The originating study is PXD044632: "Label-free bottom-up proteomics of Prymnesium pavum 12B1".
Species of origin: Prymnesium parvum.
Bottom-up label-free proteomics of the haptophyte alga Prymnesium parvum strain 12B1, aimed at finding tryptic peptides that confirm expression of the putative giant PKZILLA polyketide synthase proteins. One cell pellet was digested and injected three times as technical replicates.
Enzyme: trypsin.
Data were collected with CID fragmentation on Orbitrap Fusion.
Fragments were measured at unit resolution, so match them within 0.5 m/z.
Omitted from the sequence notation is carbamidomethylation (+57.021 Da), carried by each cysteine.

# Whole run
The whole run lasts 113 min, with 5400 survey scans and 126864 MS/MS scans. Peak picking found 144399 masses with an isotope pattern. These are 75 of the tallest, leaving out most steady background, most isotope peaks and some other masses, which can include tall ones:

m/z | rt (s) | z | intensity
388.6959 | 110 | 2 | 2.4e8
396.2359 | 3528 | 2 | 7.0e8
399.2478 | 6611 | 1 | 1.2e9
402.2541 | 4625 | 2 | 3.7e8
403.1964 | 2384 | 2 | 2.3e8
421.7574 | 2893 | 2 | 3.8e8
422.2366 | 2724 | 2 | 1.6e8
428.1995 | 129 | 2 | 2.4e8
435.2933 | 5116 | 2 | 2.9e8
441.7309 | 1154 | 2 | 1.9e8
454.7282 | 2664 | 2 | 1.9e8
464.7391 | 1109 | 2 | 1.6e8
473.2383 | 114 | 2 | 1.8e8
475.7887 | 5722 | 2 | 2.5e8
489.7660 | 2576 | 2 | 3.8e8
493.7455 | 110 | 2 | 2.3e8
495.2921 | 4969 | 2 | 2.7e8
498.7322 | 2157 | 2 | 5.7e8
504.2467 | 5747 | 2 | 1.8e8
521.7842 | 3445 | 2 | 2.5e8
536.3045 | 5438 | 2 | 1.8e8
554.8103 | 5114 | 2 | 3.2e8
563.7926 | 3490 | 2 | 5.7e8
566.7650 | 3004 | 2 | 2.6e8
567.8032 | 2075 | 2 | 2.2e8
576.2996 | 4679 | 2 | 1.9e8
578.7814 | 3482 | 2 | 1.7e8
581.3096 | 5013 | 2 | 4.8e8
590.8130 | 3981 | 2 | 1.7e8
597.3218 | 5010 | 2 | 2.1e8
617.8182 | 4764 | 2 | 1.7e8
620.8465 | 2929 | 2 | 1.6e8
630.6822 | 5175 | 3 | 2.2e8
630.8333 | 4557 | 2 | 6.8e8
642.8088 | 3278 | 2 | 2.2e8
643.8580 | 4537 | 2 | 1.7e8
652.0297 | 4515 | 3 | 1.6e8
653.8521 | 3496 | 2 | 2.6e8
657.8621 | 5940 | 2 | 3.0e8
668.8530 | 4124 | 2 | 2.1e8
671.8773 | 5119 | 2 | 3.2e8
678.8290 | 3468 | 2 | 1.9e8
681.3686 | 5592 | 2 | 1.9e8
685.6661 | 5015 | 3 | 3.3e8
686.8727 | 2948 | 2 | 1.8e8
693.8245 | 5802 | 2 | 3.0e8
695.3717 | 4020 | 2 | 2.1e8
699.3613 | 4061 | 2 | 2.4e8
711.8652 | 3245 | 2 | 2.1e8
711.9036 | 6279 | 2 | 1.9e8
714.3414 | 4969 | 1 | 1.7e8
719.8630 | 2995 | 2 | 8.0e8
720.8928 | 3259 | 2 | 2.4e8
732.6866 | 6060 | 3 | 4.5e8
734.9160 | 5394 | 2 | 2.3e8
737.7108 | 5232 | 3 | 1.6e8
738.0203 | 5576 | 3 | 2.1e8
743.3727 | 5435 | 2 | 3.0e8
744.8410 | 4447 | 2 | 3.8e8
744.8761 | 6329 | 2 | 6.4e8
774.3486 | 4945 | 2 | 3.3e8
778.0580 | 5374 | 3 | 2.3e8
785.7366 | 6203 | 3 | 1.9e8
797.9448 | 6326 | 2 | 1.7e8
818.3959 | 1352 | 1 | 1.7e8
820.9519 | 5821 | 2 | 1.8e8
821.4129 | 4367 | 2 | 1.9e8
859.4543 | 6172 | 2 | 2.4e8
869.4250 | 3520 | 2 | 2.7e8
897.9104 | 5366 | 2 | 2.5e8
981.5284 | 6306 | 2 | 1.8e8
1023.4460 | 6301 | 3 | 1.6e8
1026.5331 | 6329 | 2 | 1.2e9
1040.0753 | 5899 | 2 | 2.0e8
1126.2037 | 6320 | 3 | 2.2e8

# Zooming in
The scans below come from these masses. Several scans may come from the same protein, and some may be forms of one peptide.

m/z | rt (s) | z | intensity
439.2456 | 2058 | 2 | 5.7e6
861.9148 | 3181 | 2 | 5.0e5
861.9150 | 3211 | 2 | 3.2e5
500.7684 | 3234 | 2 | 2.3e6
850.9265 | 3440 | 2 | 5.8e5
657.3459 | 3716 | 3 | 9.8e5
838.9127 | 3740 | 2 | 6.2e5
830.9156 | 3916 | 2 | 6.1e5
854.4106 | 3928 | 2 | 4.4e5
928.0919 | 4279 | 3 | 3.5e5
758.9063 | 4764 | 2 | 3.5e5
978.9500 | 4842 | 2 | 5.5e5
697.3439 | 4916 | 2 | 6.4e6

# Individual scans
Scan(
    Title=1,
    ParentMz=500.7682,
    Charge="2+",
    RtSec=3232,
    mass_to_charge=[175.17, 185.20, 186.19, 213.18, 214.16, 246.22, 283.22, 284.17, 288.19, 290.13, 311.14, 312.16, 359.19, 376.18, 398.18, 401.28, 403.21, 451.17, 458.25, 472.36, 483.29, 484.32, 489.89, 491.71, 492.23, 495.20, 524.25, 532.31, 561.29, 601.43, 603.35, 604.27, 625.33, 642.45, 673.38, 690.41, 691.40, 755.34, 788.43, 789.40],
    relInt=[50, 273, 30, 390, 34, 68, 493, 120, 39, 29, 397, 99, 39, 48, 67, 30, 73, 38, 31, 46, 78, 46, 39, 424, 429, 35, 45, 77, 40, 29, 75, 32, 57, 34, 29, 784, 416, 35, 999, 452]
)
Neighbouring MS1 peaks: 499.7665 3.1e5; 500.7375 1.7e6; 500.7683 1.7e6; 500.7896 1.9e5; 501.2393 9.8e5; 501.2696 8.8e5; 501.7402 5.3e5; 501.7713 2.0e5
Ions assigned: nothing assigned
Candidate peptides: no peptide assigned

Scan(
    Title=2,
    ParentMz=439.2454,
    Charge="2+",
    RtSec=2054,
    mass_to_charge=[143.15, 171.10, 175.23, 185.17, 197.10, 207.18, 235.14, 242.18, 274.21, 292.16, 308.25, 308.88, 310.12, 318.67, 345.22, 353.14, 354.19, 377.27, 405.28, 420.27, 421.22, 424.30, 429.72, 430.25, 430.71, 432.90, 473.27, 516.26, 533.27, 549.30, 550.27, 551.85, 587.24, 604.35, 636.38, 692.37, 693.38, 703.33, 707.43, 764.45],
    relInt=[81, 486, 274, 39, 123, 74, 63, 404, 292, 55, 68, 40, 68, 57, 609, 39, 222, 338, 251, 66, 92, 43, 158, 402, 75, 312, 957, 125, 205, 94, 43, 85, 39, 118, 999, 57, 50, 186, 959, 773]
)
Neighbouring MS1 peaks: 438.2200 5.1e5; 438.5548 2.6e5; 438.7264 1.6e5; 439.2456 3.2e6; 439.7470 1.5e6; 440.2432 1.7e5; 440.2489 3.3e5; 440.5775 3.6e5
Ions assigned: {"y5": 636.38, "y6": 707.43, "y4": 473.27, "y7": 764.45, "y3": 345.22, "b2": 171.10, "b3": 242.18, "p-H2O²⁺": 430.25, "y2": 274.21, "y1": 175.23, "b4": 405.28, "y6²⁺": 354.19, "b5": 533.27, "b7": 703.33, "b5-NH3": 516.26, "b6": 604.35, "a2": 143.15, "y5²⁺": 318.67, "b6-NH3": 587.24}
Candidate peptides:
- LGAYQAVR, probability 0.99

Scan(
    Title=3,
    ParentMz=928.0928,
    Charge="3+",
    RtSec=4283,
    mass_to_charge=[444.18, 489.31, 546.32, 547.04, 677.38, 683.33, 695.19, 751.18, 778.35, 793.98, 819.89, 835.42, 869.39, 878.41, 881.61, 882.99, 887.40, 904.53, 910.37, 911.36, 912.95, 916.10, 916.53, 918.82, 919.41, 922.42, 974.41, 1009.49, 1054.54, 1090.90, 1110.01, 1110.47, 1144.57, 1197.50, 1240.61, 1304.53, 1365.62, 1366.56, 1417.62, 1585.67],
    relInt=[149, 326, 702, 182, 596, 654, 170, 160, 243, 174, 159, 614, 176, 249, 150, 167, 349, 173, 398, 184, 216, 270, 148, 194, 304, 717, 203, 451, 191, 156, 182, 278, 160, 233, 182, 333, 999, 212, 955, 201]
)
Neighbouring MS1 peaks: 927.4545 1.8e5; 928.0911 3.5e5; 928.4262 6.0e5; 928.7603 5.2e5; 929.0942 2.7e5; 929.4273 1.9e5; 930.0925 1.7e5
Ions assigned: {"y14": 1365.62, "b12": 1417.62, "y9": 922.42, "y5": 546.32, "y14²⁺": 683.33, "y8": 835.42, "y6": 677.38, "y10": 1009.49, "b16²⁺": 887.40, "b11 or b25²⁺": 1304.53, "y4": 489.31, "y11": 1110.47, "b16-H2O²⁺": 878.41, "y7": 778.35, "y12": 1197.50, "y14 13C": 1366.56, "b18²⁺": 974.41, "b14": 1585.67, "b21-H2O²⁺": 1110.01, "b24²⁺": 1240.61, "b10": 1144.57, "y16²⁺": 819.89}
Candidate peptides:
- EAVLHSQESYCLPASTSSGTMGSVQR, probability 0.99

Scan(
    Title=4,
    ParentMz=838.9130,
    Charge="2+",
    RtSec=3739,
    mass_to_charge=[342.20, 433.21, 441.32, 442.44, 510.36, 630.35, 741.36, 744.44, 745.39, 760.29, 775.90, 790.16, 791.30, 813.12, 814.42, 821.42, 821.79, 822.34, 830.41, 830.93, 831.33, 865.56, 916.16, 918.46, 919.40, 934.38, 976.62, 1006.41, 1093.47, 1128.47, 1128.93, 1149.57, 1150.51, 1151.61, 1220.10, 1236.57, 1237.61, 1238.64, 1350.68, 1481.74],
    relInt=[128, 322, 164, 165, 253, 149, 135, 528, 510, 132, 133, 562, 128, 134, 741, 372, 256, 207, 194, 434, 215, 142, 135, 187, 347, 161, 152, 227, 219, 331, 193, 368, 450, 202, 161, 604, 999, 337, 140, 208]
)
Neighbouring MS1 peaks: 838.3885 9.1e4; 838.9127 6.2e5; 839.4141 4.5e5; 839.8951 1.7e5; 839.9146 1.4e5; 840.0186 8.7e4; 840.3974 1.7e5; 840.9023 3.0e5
Ions assigned: {"y8-NH3": 814.42, "y13": 1236.57, "y7": 744.44, "y12": 1149.57, "y4": 433.21, "b5-H2O": 510.36, "y8": 831.33, "y9": 918.46, "b4": 441.32, "y6-NH3": 630.35, "b8-H2O": 741.36}
Candidate peptides:
- VPMISGSSSSPTLSNGR, probability 0.90

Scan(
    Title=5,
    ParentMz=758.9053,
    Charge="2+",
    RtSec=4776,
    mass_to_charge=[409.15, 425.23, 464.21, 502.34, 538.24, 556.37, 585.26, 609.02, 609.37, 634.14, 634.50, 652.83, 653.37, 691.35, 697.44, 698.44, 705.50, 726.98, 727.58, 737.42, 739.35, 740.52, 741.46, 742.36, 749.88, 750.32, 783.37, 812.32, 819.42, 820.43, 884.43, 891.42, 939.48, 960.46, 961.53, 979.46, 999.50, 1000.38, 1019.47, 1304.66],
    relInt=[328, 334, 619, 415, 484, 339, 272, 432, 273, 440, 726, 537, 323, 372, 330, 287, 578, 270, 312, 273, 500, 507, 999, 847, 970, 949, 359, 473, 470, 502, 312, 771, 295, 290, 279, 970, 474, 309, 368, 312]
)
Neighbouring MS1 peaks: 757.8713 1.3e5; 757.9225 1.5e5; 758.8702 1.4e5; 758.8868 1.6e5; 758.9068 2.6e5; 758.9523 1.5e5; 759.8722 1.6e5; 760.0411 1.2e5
Ions assigned: {"p-H2O²⁺": 749.88, "y8": 979.46, "y4": 464.21, "y11²⁺": 652.83, "y7": 819.42, "y6": 691.35, "b4": 425.23, "y11": 1304.66, "b6": 698.44}
Candidate peptides:
- VIVLLCQQVDSSR, probability 0.99

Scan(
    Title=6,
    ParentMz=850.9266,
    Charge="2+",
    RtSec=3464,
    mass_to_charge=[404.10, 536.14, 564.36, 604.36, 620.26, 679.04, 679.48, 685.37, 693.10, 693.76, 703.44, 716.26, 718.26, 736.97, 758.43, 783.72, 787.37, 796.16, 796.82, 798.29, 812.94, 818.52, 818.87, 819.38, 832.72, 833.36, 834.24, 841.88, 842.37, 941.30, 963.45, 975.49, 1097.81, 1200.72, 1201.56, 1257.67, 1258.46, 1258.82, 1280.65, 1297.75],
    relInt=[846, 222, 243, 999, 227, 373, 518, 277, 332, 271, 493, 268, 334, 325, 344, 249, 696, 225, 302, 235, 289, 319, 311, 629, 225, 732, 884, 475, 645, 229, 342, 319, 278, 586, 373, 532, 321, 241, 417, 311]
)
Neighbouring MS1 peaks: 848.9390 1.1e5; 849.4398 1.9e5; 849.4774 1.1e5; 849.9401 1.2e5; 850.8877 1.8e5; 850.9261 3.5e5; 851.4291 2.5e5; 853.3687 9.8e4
Ions assigned: {"y6": 604.36, "y4": 404.10, "y12": 1200.72, "y13": 1257.67, "y7": 703.44, "p-H2O²⁺": 841.88, "y12 13C": 1201.56, "y10": 975.49, "b13": 1297.75, "y7-H2O": 685.37, "y14²⁺": 693.76, "y13-H2O²⁺": 620.26}
Candidate peptides:
- SVEQGPQNSAVSLAASR, probability 0.90

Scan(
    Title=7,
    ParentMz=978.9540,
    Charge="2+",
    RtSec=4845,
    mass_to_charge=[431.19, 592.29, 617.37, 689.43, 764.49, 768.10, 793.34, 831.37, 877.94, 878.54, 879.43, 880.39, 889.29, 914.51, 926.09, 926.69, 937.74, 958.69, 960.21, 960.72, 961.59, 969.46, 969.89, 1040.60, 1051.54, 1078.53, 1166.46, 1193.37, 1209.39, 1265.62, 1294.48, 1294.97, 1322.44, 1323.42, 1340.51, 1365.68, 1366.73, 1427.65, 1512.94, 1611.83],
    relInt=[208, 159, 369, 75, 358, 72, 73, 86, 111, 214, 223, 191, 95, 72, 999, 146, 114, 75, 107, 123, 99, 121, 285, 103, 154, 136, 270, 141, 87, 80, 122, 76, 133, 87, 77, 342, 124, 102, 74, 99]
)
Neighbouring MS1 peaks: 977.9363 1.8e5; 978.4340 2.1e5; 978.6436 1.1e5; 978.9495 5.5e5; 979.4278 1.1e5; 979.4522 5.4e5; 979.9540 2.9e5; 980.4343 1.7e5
Ions assigned: {"y5": 617.37, "y6": 764.49, "y12": 1365.68, "p-H2O²⁺": 969.89, "y10": 1166.46, "y7": 879.43, "y3": 431.19, "b5": 592.29, "y9": 1051.54, "b10": 1078.53, "y12 13C": 1366.73, "y11": 1294.48, "y15²⁺": 877.94, "b13": 1427.65, "b8-NH3": 889.29, "b12": 1340.51}
Candidate peptides:
- TTQNFAQDATDFSVQQR, probability 0.99

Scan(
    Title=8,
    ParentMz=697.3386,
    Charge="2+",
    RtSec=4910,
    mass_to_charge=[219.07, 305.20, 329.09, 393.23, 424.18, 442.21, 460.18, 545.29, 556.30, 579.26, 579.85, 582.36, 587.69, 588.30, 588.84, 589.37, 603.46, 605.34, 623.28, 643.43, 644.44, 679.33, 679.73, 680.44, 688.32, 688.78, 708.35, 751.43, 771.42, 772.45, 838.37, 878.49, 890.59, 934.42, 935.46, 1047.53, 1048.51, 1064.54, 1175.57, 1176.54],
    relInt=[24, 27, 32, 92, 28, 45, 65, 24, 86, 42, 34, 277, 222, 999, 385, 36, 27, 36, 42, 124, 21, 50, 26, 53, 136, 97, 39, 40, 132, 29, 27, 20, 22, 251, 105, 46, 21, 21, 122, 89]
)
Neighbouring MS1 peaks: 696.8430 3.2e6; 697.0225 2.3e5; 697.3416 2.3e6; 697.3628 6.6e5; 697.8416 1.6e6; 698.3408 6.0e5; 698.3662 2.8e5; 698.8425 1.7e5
Ions assigned: {"y7": 934.42, "p-H2O²⁺": 688.32, "y6": 771.42, "y5": 643.43, "y7 13C": 935.46, "y3": 393.23, "y4": 556.30, "b5": 460.18, "y8": 1047.53, "b5-H2O": 442.21, "b6": 623.28, "b7": 751.43, "b6-H2O": 605.34, "b4-H2O": 329.09, "y6 13C": 772.45, "y10²⁺": 603.46, "b8": 838.37, "y8 13C": 1048.51, "y5 13C": 644.44}
Candidate peptides:
- STSALYQSYFAR, probability 0.99

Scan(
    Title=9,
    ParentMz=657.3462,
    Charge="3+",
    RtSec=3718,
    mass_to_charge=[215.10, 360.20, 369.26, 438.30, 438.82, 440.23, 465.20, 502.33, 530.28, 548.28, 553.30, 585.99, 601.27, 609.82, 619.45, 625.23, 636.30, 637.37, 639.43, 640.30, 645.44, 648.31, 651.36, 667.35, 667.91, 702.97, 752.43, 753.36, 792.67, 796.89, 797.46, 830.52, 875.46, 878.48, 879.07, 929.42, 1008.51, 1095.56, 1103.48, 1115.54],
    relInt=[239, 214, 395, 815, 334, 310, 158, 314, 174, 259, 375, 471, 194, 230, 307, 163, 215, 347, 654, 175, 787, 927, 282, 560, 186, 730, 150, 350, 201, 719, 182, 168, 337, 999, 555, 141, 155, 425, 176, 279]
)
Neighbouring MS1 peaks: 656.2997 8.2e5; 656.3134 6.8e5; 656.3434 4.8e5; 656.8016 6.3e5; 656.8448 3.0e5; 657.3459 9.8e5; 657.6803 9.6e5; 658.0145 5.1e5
Ions assigned: {"y16²⁺": 878.48, "y8²⁺": 438.30, "b12²⁺": 645.44, "y13²⁺": 702.97, "y15²⁺": 796.89, "y12²⁺": 667.35, "y16³⁺": 585.99, "b10": 1095.56, "y3": 369.26, "y5": 553.30, "y14²⁺": 753.36, "b6": 637.37, "y8": 875.46, "y9²⁺": 502.33, "y4": 440.23, "p-H2O³⁺": 651.36, "b10²⁺ or b5-H2O": 548.28, "b2": 215.10, "y11²⁺": 609.82, "b12-H2O²⁺": 636.30, "b3-H2O": 360.20, "b15-H2O²⁺": 792.67, "y11-NH3²⁺ or y11-H2O²⁺": 601.27, "b4": 465.20, "b7": 752.43, "y17²⁺": 929.42}
Candidate peptides:
- LTYSTADNTKPPQLAPPR, probability 0.99

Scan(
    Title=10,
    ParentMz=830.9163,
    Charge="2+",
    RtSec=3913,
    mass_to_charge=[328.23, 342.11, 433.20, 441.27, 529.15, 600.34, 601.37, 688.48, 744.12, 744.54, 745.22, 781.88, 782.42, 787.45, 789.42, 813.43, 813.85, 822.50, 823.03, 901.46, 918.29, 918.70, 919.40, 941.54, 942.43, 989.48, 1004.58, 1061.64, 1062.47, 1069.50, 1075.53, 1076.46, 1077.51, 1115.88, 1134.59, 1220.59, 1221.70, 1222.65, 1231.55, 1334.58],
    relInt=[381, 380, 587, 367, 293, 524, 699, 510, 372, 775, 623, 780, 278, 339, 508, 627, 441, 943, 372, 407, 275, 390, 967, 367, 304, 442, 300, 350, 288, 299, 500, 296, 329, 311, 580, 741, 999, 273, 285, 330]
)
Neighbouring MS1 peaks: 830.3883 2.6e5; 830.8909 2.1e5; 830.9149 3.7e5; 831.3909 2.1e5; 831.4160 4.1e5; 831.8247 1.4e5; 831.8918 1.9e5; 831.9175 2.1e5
Ions assigned: {"y16²⁺": 781.88, "y7": 744.54, "y13": 1220.59, "y4": 433.20, "y10": 989.48, "b3": 328.23, "b4": 441.27, "y9": 918.29}
Candidate peptides:
- VPMISGSASSPTLSNGR, probability 0.99

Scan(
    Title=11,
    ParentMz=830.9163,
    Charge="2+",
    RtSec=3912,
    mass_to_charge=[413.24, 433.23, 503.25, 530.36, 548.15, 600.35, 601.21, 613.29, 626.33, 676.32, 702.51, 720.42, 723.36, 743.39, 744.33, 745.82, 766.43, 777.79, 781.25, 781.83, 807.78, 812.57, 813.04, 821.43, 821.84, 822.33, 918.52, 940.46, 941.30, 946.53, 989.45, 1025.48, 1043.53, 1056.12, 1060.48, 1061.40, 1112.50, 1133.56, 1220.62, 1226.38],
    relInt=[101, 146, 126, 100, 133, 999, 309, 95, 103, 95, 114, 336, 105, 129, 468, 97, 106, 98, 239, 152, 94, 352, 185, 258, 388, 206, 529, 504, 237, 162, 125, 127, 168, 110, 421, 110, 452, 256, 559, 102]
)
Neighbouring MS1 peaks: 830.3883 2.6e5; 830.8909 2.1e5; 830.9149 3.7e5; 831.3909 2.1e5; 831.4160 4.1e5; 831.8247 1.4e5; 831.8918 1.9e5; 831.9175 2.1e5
Same precursor as scan 10 and at about the same time. Shared peaks include that scan's y4, y7, y9, y10 and y13.
Ions assigned: {"y13": 1220.62, "y9": 918.52, "y7": 744.33, "p-H2O²⁺": 821.84, "y12": 1133.56, "y4": 433.23, "b8": 743.39, "y10": 989.45, "a4": 413.24}
Candidate peptides:
- VPMISGSASSPTLSNGR, probability 0.90

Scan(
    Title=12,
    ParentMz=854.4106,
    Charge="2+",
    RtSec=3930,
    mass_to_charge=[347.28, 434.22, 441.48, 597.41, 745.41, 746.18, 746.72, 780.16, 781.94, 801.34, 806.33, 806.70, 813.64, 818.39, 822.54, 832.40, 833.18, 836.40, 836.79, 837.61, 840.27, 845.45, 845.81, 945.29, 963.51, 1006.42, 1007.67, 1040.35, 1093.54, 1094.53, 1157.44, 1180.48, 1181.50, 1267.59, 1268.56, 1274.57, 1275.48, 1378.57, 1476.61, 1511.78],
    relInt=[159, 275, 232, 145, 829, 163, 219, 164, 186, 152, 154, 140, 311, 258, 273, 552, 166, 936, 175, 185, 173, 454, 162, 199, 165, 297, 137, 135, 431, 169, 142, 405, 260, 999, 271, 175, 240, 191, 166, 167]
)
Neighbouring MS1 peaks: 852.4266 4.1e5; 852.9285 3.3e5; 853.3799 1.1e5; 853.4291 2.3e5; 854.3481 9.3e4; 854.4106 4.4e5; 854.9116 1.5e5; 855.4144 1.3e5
Ions assigned: {"y13": 1267.59, "y7": 745.41, "y8": 832.40, "p-H2O²⁺": 845.45, "y11": 1093.54, "y12": 1180.48, "y10": 1006.42, "y4": 434.22, "y13 13C": 1268.56, "y12 13C": 1181.50, "b13": 1274.57, "y11 13C": 1094.53, "y15": 1511.78, "b15": 1476.61, "b10": 963.51, "y3": 347.28, "b6-H2O": 597.41}
Candidate peptides:
- VPMISSSSSSPTLSN(deam)GR, probability 0.98

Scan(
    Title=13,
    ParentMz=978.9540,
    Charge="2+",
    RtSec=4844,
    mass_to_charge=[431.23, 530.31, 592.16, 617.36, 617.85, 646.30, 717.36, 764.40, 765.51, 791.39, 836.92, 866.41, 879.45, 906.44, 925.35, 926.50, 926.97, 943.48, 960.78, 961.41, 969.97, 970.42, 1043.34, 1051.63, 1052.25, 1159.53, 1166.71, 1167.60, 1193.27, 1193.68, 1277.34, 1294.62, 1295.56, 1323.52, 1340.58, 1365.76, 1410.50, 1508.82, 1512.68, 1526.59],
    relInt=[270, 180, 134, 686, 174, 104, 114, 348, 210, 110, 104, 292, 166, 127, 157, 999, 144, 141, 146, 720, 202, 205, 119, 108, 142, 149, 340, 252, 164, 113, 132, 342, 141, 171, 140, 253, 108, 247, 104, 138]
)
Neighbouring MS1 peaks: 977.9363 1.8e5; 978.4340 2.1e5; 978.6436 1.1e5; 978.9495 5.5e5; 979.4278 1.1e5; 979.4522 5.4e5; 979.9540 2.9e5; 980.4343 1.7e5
The same precursor as scan 7 and at about the same time. Recurring here: scan 7's y3, y5, y6, y7, y9, y10, y11 and y12.
Ions assigned: {"y5": 617.36, "y6": 764.40, "y11": 1294.62, "y10": 1166.71, "y3": 431.23, "y12": 1365.76, "y10 13C": 1167.60, "y6 13C": 765.51, "p-H2O²⁺": 969.97, "y4": 530.31, "b12-NH3": 1323.52, "y7": 879.45, "y11 13C": 1295.56, "b12": 1340.58, "b14": 1526.59, "b5": 592.16, "b8": 906.44, "b7": 791.39, "y9": 1051.63, "b13-NH3": 1410.50, "b6-NH3": 646.30, "y13": 1512.68}
Candidate peptides:
- TTQNFAQDATDFSVQQR, probability 0.99

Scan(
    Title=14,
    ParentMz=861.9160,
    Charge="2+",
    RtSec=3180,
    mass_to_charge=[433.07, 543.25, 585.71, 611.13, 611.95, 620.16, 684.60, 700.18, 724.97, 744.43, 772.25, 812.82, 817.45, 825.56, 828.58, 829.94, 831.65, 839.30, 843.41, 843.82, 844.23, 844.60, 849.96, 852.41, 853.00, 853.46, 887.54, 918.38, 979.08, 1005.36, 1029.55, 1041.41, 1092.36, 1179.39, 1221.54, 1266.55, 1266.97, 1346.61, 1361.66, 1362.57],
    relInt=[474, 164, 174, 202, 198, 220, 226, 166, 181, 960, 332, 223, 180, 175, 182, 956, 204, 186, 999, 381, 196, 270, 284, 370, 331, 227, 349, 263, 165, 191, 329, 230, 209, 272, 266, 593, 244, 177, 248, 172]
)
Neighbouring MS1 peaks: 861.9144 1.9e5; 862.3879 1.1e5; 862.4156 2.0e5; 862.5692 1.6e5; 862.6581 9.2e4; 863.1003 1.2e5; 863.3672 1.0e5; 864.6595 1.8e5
Ions assigned: {"y7": 744.43, "y13": 1266.55, "y4": 433.07, "p-H2O²⁺": 853.00, "y12": 1179.39, "y9": 918.38, "y14-H2O": 1361.66, "y11": 1092.36, "y10": 1005.36, "y14-H2O 13C": 1362.57, "b7-H2O": 700.18}
Candidate peptides:
- VPM(ox)ISSSSSSPTLSNGR, probability 0.99

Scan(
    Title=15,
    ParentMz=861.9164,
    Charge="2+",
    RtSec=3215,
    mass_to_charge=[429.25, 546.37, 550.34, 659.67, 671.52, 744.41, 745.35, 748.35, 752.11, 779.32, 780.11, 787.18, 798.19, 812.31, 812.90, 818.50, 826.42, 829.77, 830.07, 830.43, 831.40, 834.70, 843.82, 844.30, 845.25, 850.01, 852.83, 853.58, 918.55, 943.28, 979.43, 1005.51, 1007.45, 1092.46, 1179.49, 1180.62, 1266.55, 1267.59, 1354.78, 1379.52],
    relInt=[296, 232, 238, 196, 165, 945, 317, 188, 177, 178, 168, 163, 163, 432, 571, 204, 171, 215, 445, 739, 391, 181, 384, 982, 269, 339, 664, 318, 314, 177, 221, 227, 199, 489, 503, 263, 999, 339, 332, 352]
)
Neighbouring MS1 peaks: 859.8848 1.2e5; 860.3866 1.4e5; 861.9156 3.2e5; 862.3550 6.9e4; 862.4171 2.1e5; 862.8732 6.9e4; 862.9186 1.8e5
The same precursor as scan 14. Recurring here: that scan's y7, y9, y10, y11, y12 and y13.
Ions assigned: {"y13": 1266.55, "y7": 744.41, "p-H2O²⁺": 852.83, "y12": 1179.49, "y11": 1092.46, "y16²⁺": 812.31, "y8": 831.40, "y14": 1379.52, "y13 13C": 1267.59, "y7 13C": 745.35, "y9": 918.55, "a4": 429.25, "y12 13C": 1180.62, "y5": 546.37, "y10": 1005.51, "b10": 979.43}
Candidate peptides:
- VPM(ox)ISSSSSSPTLSNGR, probability 0.99

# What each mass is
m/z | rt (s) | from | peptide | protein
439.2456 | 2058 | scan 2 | LGAYQAVR | Receptor ligand binding region domain-containing protein (A0AB34JJQ2)
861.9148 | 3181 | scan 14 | VPM(ox)ISSSSSSPTLSNGR | Receptor ligand binding region domain-containing protein (A0AB34JJQ2)
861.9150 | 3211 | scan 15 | VPM(ox)ISSSSSSPTLSNGR | Receptor ligand binding region domain-containing protein (A0AB34JJQ2)
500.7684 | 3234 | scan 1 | unlabelled | -
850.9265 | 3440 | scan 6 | SVEQGPQNSAVSLAASR | Uncharacterized protein (A0AB34K449)
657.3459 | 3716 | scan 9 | LTYSTADNTKPPQLAPPR | Receptor ligand binding region domain-containing protein (A0AB34JJQ2)
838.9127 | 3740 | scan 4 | VPMISGSSSSPTLSNGR | Receptor ligand binding region domain-containing protein (A0AB34JJQ2)
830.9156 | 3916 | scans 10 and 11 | VPMISGSASSPTLSNGR | Receptor ligand binding region domain-containing protein (A0AB34JJQ2)
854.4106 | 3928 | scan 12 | VPMISSSSSSPTLSN(deam)GR | Receptor ligand binding region domain-containing protein (A0AB34JJQ2)
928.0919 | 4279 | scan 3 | EAVLHSQESYCLPASTSSGTMGSVQR | Uncharacterized protein (A0AB34K449)
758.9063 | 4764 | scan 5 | VIVLLCQQVDSSR | Receptor ligand binding region domain-containing protein (A0AB34JJQ2)
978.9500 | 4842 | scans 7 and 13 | TTQNFAQDATDFSVQQR | Receptor ligand binding region domain-containing protein (A0AB34JJQ2)
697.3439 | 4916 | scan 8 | STSALYQSYFAR | Receptor ligand binding region domain-containing protein (A0AB34JJQ2)

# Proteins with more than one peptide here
- Scans 2, 4, 5, 7, 8, 9, 10, 11, 12, 13, 14 and 15: 8 peptides of Receptor ligand binding region domain-containing protein (AB1Y20_022496, A0AB34JJQ2). These scans cover residues 19-26, 100-116, 271-282, 446-463, 573-589, 676-688, 1046-1062 and 1124-1140 of its 2678 residues.
- Scans 3 and 6: 2 peptides of Uncharacterized protein (AB1Y20_009323, A0AB34K449). These scans cover residues 66-91 and 329-345 of its 432 residues.